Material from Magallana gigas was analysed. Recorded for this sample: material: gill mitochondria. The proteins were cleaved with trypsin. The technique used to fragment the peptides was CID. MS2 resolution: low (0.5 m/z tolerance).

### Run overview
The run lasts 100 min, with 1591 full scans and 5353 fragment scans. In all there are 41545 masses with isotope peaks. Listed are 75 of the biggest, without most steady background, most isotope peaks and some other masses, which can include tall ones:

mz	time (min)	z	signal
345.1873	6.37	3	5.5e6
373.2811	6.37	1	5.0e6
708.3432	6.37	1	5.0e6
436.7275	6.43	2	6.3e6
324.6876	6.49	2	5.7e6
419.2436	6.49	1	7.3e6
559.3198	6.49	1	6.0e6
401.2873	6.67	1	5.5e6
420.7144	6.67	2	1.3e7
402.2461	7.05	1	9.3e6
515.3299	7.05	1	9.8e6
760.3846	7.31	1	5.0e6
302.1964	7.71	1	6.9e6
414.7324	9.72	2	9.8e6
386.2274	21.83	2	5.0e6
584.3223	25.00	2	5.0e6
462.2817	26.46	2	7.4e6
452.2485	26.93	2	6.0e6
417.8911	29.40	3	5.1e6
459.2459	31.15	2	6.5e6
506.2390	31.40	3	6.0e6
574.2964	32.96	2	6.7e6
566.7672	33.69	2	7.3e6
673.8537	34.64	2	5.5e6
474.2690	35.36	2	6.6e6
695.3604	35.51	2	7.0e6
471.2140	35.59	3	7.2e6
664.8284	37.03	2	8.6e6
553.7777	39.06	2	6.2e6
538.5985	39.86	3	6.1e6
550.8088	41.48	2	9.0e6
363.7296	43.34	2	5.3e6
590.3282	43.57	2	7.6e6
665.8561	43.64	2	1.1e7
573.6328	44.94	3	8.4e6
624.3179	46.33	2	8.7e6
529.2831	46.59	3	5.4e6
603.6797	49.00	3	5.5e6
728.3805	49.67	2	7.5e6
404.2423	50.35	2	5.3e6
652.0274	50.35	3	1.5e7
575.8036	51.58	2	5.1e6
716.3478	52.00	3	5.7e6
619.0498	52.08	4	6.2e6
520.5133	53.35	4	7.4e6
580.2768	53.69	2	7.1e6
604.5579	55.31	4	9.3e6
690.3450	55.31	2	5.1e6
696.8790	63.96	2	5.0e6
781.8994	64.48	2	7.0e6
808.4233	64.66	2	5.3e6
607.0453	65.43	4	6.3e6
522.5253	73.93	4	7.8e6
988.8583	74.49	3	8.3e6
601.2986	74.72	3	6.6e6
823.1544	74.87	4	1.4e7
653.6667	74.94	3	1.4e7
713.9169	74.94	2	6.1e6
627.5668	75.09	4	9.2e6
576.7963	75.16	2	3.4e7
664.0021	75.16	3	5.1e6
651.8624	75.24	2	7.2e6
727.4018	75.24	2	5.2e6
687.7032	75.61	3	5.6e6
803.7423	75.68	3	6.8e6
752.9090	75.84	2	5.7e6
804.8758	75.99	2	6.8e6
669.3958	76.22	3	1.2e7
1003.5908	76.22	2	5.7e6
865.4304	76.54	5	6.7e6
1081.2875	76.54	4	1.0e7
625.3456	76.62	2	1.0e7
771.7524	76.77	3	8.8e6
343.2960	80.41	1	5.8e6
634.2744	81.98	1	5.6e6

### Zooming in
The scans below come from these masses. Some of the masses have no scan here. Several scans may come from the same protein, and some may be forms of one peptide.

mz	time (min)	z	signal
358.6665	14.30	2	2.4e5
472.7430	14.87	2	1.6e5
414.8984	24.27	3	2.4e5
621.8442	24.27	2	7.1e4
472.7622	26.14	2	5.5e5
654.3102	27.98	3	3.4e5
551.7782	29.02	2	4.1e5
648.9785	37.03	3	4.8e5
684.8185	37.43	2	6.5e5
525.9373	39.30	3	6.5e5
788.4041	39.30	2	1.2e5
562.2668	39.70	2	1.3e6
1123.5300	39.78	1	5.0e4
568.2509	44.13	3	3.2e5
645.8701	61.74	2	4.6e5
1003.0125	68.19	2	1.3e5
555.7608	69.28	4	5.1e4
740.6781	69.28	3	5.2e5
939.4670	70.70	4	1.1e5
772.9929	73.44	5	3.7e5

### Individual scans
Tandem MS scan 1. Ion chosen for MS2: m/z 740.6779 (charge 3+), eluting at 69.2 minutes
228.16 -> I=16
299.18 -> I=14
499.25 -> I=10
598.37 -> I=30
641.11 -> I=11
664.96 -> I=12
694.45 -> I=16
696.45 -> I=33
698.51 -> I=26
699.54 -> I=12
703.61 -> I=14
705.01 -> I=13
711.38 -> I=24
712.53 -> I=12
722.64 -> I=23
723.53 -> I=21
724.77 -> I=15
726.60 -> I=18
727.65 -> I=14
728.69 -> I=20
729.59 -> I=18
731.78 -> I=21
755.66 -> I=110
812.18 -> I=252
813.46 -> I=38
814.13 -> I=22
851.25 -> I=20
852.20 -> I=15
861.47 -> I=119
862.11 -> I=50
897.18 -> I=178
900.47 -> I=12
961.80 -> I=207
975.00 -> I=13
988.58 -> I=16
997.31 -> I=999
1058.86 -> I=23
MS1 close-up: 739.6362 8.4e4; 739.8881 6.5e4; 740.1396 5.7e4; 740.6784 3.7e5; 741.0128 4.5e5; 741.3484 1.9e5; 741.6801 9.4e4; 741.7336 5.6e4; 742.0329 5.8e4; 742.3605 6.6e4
Plausible peptides: {"NIAEAVINDADEFDGEEGRR": "fairly high"}
Fragment ions:
997.31  y_18²⁺
812.18  y_14²⁺
961.80  y_17²⁺
897.18  y_16²⁺
861.47  y_15²⁺
755.66  y_13²⁺
598.37  b_6
698.51  y_12²⁺
711.38  b_7
712.53  b_7+i

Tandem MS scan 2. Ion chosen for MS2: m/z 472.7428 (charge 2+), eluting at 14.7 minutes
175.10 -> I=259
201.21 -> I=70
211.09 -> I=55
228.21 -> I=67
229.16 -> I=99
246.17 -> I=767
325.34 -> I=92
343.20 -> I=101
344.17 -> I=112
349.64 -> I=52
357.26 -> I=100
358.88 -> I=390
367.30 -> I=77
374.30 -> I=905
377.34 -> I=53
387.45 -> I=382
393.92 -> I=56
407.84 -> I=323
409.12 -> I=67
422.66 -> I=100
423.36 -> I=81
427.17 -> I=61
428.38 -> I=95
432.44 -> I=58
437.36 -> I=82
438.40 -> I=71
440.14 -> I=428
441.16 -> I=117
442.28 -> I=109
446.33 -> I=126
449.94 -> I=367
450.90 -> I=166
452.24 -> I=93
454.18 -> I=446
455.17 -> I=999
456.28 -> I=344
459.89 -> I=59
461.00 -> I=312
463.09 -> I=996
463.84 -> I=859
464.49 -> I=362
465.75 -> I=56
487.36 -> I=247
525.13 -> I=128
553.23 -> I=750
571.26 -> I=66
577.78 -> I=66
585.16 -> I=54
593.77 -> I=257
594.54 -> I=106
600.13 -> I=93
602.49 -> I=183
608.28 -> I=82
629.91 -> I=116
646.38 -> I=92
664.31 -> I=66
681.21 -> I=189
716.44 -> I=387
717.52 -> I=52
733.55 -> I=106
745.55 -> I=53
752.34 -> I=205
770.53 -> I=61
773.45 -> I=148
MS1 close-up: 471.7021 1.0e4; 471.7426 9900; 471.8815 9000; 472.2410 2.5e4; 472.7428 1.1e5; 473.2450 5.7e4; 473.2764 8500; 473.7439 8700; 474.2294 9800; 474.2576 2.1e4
Plausible peptides: {"EVNDLQAR": "high"}
Fragment ions:
374.30  y_3
463.84  precursor-H2O²⁺
246.17  y_2
358.88  y_6²⁺
716.44  y_6
175.10  y_1
487.36  y_4
752.34  b_7-H2O
602.49  y_5
343.20  b_3
357.26  y_3-NH3
229.16  b_2
201.21  a_2
228.21  y_2-H2O
571.26  b_5
770.53  b_7
211.09  b_2-H2O
717.52  y_6+i

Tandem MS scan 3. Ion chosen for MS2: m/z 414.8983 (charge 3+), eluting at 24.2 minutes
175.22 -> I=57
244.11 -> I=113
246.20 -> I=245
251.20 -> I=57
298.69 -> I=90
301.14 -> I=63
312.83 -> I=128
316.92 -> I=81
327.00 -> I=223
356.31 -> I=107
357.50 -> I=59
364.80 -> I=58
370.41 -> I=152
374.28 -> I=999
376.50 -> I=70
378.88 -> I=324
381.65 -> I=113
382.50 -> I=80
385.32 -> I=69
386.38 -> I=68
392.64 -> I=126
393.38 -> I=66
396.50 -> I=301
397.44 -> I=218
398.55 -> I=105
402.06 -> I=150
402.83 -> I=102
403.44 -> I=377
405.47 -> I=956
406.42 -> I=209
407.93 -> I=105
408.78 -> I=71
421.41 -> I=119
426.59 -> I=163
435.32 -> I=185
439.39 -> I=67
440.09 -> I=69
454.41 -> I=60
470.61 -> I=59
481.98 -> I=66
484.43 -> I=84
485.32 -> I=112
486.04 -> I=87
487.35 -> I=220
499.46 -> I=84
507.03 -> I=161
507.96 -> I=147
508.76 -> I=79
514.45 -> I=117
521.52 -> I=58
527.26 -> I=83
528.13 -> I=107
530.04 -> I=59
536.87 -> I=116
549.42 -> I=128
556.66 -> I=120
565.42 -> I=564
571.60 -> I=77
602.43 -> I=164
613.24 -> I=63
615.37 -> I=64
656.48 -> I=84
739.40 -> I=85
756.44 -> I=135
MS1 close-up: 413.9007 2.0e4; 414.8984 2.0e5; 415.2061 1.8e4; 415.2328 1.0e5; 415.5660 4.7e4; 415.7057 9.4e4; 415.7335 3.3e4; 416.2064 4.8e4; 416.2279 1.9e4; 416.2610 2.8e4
Relative to scan 2, the neutral mass is about 298.20 Da heavier. The peaks in common include that scan's y_1, y_2, y_3, y_4 and y_5.
Plausible peptides: {"LGKEVNDLQAR": "high"}
Fragment ions:
374.28  y_3
565.42  y_10²⁺
378.88  b_7²⁺
246.20  y_2
487.35  y_4
435.32  b_8²⁺
602.43  y_5
756.44  b_7
536.87  y_9²⁺
499.46  b_9²⁺
175.22  y_1

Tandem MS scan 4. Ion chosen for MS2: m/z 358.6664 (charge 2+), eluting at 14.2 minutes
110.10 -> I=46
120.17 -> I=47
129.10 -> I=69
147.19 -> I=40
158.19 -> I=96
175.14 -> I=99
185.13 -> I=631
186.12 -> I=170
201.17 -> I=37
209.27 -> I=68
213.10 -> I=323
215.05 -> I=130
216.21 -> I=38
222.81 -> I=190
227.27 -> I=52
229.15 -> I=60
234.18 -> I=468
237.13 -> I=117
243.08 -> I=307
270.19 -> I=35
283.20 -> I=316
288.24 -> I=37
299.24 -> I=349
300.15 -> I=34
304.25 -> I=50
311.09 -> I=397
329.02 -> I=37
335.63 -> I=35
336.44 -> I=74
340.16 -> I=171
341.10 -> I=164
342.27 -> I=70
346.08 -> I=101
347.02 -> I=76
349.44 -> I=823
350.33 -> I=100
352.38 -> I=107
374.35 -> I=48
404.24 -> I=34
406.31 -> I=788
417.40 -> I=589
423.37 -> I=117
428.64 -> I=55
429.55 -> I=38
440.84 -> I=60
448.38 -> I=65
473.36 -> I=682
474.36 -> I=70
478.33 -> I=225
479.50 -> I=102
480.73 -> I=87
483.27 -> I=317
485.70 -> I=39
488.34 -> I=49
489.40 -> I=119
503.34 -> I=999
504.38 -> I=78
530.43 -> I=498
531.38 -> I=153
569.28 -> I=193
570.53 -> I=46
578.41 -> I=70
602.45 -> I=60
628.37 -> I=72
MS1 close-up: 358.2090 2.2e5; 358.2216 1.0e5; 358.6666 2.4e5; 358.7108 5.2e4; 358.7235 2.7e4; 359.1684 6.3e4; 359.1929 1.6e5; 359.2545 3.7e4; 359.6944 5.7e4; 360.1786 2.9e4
Plausible peptides: no confident match

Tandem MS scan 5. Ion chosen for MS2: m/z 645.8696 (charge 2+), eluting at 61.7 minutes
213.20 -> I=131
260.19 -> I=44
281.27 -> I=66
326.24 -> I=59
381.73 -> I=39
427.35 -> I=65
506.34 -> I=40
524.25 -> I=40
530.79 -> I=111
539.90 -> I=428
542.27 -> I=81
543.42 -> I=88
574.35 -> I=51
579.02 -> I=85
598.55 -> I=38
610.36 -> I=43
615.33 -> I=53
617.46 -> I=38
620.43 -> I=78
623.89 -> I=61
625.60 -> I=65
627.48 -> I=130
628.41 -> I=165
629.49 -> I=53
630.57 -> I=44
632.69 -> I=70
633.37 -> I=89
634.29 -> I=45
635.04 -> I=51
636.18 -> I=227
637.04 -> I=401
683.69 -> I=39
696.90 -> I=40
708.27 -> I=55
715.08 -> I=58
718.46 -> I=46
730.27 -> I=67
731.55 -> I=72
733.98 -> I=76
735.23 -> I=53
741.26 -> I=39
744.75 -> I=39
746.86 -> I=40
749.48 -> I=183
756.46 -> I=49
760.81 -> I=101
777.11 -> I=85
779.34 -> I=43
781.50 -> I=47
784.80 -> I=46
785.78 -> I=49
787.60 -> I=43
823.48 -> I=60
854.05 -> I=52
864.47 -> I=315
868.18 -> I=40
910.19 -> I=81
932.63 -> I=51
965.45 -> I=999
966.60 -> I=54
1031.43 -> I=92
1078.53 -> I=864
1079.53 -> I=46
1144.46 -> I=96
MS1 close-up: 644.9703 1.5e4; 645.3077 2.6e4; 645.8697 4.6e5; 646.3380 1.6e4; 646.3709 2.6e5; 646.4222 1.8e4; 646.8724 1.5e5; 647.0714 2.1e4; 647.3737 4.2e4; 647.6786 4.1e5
Plausible peptides: {"VLITDENFVLK": "high"}
Fragment ions:
965.45  y_8
1078.53  y_9
539.90  y_9²⁺
637.04  precursor-H2O²⁺
864.47  y_7
749.48  y_6
213.20  b_2
530.79  y_9-H2O²⁺
1144.46  b_10
1031.43  b_9
542.27  b_5
620.43  y_5
427.35  b_4
326.24  b_3
966.60  y_8+i
932.63  b_8
1079.53  y_9+i
260.19  y_2
506.34  y_4
524.25  b_5-H2O

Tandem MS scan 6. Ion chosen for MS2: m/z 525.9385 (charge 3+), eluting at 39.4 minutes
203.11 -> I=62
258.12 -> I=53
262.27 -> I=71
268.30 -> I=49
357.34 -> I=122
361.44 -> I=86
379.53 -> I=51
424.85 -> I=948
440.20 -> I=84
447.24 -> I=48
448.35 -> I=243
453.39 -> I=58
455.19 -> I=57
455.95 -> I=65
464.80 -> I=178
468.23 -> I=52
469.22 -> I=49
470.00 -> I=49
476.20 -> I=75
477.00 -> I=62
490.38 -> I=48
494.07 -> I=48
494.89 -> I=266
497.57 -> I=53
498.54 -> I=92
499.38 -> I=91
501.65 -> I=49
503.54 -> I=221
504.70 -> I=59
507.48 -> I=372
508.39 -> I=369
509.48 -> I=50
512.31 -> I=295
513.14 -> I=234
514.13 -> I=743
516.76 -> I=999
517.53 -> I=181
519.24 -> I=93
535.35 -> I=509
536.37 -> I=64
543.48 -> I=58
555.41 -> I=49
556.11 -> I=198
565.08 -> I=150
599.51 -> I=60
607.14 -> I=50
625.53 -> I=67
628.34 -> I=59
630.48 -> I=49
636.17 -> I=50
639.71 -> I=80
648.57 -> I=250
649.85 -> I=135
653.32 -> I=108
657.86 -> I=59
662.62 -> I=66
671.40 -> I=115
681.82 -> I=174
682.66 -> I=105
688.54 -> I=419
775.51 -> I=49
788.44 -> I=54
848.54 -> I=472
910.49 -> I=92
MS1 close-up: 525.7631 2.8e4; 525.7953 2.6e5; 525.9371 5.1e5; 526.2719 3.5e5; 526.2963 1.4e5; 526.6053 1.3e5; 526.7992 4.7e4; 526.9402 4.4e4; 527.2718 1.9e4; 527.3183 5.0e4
Plausible peptides: {"EKGDIQEQLSSVSR": "high"}
Fragment ions:
535.35  y_5
512.31  b_9-H2O²⁺
648.57  y_6
448.35  y_4
556.11  b_10-H2O²⁺
464.80  b_8²⁺
565.08  b_10²⁺ or y_10-H2O²⁺
671.40  b_6
653.32  b_6-H2O
910.49  b_8-H2O
361.44  y_3
262.27  y_2
536.37  y_5+i
657.86  b_12²⁺
453.39  y_8²⁺
543.48  b_5
258.12  b_2
630.48  y_6-H2O

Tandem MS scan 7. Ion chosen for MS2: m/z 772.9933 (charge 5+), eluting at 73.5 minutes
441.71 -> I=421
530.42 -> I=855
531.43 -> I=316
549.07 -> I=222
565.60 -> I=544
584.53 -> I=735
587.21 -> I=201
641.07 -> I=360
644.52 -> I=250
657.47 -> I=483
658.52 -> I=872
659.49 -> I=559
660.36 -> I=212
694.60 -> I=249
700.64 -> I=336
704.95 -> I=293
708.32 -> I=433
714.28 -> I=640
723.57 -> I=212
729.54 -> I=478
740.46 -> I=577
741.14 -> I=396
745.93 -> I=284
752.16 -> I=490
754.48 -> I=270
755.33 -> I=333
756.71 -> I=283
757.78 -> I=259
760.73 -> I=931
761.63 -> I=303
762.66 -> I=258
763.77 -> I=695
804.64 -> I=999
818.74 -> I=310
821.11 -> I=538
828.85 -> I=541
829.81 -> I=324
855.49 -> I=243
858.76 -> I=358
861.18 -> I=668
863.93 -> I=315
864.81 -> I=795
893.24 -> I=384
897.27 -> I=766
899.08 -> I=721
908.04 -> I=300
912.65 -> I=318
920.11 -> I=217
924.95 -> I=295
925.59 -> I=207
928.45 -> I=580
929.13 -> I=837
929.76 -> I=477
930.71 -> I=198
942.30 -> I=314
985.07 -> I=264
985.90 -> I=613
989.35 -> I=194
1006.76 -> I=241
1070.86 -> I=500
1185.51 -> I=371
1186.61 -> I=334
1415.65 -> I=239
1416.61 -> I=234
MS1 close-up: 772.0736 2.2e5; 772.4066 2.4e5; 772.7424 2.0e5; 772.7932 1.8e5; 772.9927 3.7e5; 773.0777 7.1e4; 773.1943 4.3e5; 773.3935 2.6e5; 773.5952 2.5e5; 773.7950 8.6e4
Plausible peptides: {"TLNRLEDDNTDLQKQVQQLQAQLAEAEQQHAQR with an M+1 precursor": "fairly high"}
Fragment ions:
861.18  y_15²⁺ or b_22³⁺
714.28  b_18³⁺
821.11  y_21³⁺
1070.86  b_18²⁺
893.24  b_15²⁺
858.76  y_22³⁺
942.30  b_16²⁺
924.95  y_16²⁺
704.95  y_12²⁺
644.52  b_11²⁺
1006.76  b_17²⁺
549.07  y_9²⁺
587.21  b_10²⁺
989.35  y_17²⁺

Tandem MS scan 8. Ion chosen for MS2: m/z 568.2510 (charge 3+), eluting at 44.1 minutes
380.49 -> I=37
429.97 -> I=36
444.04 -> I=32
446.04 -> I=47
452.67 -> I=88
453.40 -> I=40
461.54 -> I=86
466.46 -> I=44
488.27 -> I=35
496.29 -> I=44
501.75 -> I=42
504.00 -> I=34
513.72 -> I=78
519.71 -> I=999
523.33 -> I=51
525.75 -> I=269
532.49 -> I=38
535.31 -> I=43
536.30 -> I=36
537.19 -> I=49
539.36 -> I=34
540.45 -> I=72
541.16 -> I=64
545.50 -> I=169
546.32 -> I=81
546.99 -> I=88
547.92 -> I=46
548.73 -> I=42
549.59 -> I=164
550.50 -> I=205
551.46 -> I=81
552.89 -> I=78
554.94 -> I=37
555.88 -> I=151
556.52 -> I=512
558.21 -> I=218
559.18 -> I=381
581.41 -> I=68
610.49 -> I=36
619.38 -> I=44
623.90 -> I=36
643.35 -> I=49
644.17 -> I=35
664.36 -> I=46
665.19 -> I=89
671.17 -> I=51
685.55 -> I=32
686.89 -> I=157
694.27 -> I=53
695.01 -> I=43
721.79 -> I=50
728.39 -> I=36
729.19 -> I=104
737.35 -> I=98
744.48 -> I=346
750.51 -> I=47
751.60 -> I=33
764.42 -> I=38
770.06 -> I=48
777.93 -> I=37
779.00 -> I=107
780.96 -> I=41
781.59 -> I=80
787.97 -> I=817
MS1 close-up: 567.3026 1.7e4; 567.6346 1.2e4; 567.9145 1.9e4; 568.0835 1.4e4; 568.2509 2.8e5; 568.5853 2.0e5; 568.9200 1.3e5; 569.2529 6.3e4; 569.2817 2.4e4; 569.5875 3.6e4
Plausible peptides: {"GASDSM(ox)HGYSLDFATK": "high"}
Fragment ions:
787.97  y_14²⁺
744.48  y_13²⁺
525.75  y_14³⁺
549.59  y_15³⁺
686.89  y_12²⁺
779.00  b_15²⁺ or y_14-H2O²⁺
461.54  b_9²⁺
781.59  y_7

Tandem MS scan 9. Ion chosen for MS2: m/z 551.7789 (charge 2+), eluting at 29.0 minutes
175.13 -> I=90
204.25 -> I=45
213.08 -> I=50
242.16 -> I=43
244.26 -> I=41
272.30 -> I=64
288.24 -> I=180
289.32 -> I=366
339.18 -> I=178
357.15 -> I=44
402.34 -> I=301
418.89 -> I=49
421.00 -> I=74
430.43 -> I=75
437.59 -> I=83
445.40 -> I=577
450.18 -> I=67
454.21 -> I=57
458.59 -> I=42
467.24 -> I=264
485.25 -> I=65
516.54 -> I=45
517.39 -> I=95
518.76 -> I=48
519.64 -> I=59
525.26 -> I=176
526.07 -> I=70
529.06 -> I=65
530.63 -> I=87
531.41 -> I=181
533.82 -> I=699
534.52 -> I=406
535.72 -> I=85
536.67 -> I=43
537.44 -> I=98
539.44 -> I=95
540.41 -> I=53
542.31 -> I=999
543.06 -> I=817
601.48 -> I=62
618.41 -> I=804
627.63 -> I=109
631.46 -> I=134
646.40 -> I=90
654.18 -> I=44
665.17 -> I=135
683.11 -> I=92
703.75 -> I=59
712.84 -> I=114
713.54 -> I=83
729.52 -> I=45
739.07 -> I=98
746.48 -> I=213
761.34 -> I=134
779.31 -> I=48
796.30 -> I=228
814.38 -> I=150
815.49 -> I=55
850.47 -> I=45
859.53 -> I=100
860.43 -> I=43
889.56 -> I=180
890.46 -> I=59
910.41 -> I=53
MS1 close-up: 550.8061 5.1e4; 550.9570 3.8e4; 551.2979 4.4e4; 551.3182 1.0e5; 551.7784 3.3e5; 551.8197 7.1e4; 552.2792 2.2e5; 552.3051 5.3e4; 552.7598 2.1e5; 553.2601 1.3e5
Plausible peptides: {"ENLQSEINR": "high"}
Fragment ions:
542.31  precursor-H2O²⁺
618.41  y_5
289.32  y_2
402.34  y_3
467.24  b_4-H2O
746.48  y_6
531.41  y_4
339.18  b_3-H2O
814.38  b_7
859.53  y_7
175.13  y_1
430.43  y_7²⁺
485.25  b_4
272.30  y_2-NH3
815.49  b_7+i
729.52  y_6-NH3
357.15  b_3
860.43  y_7+i
244.26  b_2

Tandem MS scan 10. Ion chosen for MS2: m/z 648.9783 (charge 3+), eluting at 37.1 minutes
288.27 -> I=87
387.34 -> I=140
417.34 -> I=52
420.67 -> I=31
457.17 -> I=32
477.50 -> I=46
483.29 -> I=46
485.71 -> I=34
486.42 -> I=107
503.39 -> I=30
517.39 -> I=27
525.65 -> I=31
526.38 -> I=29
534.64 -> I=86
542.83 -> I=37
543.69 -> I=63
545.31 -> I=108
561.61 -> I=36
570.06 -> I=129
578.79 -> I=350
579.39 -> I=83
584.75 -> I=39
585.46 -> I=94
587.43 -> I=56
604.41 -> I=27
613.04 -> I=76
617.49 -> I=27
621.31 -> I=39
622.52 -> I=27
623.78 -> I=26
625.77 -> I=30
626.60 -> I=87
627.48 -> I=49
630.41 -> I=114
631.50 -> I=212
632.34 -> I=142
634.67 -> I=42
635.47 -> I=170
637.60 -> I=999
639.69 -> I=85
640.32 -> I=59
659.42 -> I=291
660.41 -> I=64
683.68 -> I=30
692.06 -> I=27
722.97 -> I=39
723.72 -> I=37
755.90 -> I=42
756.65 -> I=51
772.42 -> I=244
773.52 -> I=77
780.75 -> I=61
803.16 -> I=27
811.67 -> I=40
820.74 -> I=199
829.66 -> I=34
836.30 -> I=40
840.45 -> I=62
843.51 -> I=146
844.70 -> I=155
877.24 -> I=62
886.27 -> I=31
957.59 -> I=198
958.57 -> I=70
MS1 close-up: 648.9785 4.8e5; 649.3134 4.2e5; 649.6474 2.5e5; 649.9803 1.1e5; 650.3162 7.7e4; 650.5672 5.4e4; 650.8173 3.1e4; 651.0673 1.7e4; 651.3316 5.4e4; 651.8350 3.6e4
Plausible peptides: {"QEQDKNNMNALNQELR": "high"}
Fragment ions:
659.42  y_5
772.42  y_6
957.59  y_8
844.70  y_14²⁺
843.51  y_7
545.31  y_4
288.27  y_2
773.52  y_6+i
958.57  y_8+i
660.41  y_5+i
587.43  b_10²⁺
417.34  y_3
722.97  y_12²⁺

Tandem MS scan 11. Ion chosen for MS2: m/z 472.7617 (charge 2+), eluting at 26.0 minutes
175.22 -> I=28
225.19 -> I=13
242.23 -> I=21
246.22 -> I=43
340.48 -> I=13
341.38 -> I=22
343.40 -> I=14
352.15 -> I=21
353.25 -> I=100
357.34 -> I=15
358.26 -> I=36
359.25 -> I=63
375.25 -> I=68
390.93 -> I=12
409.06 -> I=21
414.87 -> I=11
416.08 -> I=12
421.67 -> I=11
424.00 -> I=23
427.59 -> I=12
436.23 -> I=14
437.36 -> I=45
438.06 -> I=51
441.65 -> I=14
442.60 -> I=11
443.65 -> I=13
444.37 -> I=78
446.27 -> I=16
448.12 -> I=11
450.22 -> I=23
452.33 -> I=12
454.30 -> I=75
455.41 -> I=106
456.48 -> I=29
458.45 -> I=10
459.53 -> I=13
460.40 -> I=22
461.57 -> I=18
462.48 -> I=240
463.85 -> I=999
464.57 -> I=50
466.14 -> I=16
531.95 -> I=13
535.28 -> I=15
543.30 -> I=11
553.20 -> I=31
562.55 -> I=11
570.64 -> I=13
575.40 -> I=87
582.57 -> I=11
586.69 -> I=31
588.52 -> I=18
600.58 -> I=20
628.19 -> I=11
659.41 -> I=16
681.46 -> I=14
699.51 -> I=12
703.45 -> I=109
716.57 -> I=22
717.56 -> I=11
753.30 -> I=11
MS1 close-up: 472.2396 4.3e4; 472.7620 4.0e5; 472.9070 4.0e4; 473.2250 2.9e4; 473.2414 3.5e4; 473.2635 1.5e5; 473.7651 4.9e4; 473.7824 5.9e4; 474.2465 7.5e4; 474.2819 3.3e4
Plausible peptides: {"QLQLSEAR": "high"}
Fragment ions:
463.85  precursor-H2O²⁺
462.48  y_4
703.45  y_6
455.41  a_4
353.25  b_3-NH3
575.40  y_5
444.37  y_4-H2O
375.25  y_3
246.22  y_2
358.26  y_3-NH3
175.22  y_1
242.23  b_2

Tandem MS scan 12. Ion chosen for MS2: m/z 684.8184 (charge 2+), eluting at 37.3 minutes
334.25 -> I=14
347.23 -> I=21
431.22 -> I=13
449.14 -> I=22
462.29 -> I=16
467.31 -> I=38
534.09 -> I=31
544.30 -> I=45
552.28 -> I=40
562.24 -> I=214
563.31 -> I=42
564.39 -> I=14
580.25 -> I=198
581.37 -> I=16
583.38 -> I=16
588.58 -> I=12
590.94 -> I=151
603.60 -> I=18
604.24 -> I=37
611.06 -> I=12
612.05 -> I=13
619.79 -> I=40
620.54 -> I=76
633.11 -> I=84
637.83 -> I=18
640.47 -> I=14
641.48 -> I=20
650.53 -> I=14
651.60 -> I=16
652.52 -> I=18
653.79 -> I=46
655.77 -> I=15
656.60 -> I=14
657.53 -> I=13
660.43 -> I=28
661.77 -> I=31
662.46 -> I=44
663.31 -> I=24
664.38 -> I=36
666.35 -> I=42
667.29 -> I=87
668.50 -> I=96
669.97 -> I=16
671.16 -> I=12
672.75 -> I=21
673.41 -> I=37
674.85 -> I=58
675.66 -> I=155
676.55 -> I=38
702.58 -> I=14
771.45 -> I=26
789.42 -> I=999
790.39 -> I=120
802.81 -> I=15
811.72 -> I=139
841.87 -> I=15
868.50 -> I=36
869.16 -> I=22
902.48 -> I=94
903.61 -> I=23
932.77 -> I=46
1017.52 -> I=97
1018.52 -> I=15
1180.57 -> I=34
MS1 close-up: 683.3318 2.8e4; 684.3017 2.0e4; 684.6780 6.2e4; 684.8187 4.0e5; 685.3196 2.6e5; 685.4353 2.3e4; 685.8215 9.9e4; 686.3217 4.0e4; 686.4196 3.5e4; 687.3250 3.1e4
Plausible peptides: {"TSYDLPETDTAR": "high"}
Fragment ions:
789.42  y_7
562.24  b_5-H2O
580.25  b_5
675.66  precursor-H2O²⁺
590.94  y_10²⁺
790.39  y_7+i
1017.52  y_9
902.48  y_8
552.28  a_5
467.31  b_4
1180.57  y_10
771.45  y_7-H2O
903.61  y_8+i
449.14  b_4-H2O
347.23  y_3
462.29  y_4
581.37  b_5+i
1018.52  y_9+i

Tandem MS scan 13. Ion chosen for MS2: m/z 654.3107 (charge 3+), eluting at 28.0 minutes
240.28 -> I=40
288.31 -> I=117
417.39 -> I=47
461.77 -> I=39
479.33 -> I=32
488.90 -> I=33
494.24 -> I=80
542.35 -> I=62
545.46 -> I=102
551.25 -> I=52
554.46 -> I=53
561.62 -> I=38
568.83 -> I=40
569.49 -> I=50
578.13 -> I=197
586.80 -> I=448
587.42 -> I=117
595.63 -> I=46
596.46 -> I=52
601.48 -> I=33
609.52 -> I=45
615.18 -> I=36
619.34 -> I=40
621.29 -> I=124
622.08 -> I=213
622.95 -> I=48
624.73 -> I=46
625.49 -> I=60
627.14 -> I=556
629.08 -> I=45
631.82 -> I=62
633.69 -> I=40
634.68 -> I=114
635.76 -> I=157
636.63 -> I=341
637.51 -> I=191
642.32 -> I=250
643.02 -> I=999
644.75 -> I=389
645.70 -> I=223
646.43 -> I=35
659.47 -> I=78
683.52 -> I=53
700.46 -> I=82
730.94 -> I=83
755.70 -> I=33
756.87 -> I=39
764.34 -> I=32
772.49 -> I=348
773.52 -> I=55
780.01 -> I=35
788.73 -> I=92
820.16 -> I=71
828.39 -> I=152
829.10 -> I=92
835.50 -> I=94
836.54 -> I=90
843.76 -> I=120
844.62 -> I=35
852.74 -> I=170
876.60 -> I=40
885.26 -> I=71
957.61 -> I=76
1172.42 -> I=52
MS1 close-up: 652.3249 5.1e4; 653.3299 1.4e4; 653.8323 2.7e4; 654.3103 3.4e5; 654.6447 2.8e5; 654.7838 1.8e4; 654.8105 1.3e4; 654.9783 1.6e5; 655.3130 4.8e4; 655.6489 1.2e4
Against scan 10, this peptide measures about 16.00 Da heavier. The peaks in common include that scan's y_2, y_3, y_4, y_5, y_6 and y_8. Moved by the same mass, divided by the ion's charge: scan 10's b_10²⁺ to 595.63, y_12²⁺ to 730.94, y_14²⁺ to 852.74.
Plausible peptides: {"QEQDKNNM(ox)NALNQELR": "high"}
Fragment ions:
643.02  b_11-H2O²⁺
772.49  y_6
852.74  y_14²⁺
828.39  b_14-H2O²⁺
843.76  y_7 or y_14-H2O²⁺
288.31  y_2
545.46  y_4
788.73  y_13²⁺
730.94  y_12²⁺
659.47  y_5
957.61  y_8
773.52  y_6+i
417.39  y_3
595.63  b_10²⁺
240.28  b_2-H2O
479.33  y_8²⁺

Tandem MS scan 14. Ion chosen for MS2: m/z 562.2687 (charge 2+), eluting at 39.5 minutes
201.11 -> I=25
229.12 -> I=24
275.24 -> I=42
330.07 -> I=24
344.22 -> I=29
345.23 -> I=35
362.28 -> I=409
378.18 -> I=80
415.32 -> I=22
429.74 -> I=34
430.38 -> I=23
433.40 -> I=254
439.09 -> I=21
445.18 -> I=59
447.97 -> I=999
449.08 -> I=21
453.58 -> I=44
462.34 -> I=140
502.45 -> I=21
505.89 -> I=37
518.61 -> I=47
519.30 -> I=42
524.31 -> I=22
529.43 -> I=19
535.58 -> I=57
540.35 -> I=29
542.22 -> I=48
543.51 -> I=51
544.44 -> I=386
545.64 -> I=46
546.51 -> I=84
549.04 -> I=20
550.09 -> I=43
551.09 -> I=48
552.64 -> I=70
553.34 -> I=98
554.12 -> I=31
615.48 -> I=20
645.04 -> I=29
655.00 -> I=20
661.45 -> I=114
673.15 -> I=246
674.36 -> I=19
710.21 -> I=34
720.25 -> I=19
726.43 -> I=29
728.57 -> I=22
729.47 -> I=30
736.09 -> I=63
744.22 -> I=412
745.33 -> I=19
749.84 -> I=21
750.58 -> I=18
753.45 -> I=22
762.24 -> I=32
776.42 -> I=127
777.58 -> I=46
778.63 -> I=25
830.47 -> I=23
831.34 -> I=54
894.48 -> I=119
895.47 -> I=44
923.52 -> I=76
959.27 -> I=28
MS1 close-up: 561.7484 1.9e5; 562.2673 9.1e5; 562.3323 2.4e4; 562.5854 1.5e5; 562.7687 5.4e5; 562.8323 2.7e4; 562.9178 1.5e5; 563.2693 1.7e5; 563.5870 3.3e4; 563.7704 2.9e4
Plausible peptides: {"EAFDDLASQK": "high"}
Fragment ions:
362.28  y_3
433.40  y_4
462.34  y_8²⁺
776.42  y_7
661.45  y_6
553.34  precursor-H2O²⁺
546.51  y_5
923.52  y_8
445.18  b_4-H2O
831.34  b_8-H2O
777.58  y_7+i
275.24  y_2
345.23  y_3-NH3
344.22  y_3-H2O
201.11  b_2
415.32  y_4-H2O

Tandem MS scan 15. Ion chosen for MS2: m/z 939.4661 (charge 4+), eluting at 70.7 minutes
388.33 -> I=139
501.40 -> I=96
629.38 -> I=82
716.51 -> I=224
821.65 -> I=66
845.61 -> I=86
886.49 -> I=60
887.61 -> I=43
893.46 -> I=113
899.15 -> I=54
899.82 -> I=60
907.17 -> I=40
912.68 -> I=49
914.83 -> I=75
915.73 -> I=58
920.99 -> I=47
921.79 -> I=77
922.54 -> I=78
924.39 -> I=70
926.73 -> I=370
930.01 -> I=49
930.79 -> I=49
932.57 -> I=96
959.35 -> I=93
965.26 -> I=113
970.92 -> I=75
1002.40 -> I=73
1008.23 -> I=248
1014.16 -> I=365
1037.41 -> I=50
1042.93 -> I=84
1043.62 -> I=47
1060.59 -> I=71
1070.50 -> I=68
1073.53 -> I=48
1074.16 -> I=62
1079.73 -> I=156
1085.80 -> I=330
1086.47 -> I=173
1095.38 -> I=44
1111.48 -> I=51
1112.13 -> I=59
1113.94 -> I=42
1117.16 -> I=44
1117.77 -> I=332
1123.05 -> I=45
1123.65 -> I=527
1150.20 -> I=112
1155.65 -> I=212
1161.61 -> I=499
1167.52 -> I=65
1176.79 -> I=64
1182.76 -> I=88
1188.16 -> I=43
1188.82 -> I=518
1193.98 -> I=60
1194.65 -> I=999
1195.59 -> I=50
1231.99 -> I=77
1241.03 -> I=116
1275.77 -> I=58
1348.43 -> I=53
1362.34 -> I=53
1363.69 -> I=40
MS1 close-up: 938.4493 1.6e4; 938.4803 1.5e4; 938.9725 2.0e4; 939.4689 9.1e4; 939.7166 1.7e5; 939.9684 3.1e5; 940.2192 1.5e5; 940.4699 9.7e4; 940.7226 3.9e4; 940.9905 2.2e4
Plausible peptides: {"QQSEVISSLRSEKDSLESALYESQQSESQLNVR": "fairly high"}
Fragment ions:
1194.65  b_32³⁺
1123.65  b_30³⁺
1188.82  y_10
1161.61  b_31³⁺
1014.16  b_27³⁺
1085.80  b_29³⁺ or b_20-H2O²⁺
716.51  y_6
388.33  y_3
1241.03  b_22²⁺
501.40  y_4
932.57  y_8
959.35  b_17²⁺
845.61  y_7
1042.93  b_28³⁺
629.38  y_5
1060.59  y_9
1275.77  y_11
1348.43  b_24²⁺
1043.62  y_9-NH3

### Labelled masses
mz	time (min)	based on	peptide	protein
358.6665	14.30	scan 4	unlabelled	-
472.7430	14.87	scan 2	EVNDLQAR	Rootletin-like coiled-coil domain-containing protein (A0A8W8K042)
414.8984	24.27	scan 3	LGKEVNDLQAR	Rootletin-like coiled-coil domain-containing protein (A0A8W8K042)
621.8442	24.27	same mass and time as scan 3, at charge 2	LGKEVNDLQAR	Rootletin-like coiled-coil domain-containing protein (A0A8W8K042)
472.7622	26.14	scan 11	QLQLSEAR	Rootletin-like coiled-coil domain-containing protein (A0A8W8K042)
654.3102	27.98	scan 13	QEQDKNNM(ox)NALNQELR	Rootletin-like coiled-coil domain-containing protein (A0A8W8K042)
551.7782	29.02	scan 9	ENLQSEINR	Rootletin-like coiled-coil domain-containing protein (A0A8W8K042)
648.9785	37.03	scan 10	QEQDKNNMNALNQELR	Rootletin-like coiled-coil domain-containing protein (A0A8W8K042)
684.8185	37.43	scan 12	TSYDLPETDTAR	Rootletin-like coiled-coil domain-containing protein (A0A8W8K042)
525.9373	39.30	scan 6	EKGDIQEQLSSVSR	Rootletin-like coiled-coil domain-containing protein (A0A8W8K042)
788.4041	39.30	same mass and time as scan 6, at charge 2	EKGDIQEQLSSVSR	Rootletin-like coiled-coil domain-containing protein (A0A8W8K042)
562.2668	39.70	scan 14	EAFDDLASQK	Nicastrin (A0A8W8LG29)
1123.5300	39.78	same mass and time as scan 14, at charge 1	EAFDDLASQK	Nicastrin (A0A8W8LG29)
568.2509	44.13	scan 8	GASDSM(ox)HGYSLDFATK	Integrin alpha second immunoglobulin-like domain-containing protein (A0A8W8M8W7)
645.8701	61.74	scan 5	VLITDENFVLK	Integrin alpha second immunoglobulin-like domain-containing protein (A0A8W8M8W7)
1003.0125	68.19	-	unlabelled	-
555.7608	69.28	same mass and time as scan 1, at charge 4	NIAEAVINDADEFDGEEGRR	Rootletin-like coiled-coil domain-containing protein (A0A8W8K042)
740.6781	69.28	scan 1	NIAEAVINDADEFDGEEGRR	Rootletin-like coiled-coil domain-containing protein (A0A8W8K042)
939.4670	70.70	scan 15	QQSEVISSLRSEKDSLESALYESQQSESQLNVR	Rootletin-like coiled-coil domain-containing protein (A0A8W8K042)
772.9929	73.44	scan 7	TLNRLEDDNTDLQKQVQQLQAQLAEAEQQHAQR with an M+1 precursor	Rootletin-like coiled-coil domain-containing protein (A0A8W8K042)

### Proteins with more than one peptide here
- Scans 1, 2, 3, 6, 7, 9, 10, 11, 12, 13 and 15: 10 peptides of Rootletin-like coiled-coil domain-containing protein (A0A8W8K042, Magallana gigas). These scans cover residues 481-492, 507-526, 579-586, 875-888, 941-973, 989-997, 1150-1165, 1346-1356 and 1980-2012 of its 2173 residues.
- Scans 5 and 8: 2 peptides of Integrin alpha second immunoglobulin-like domain-containing protein (A0A8W8M8W7, Magallana gigas). These scans cover residues 31-46 and 266-276 of its 1121 residues.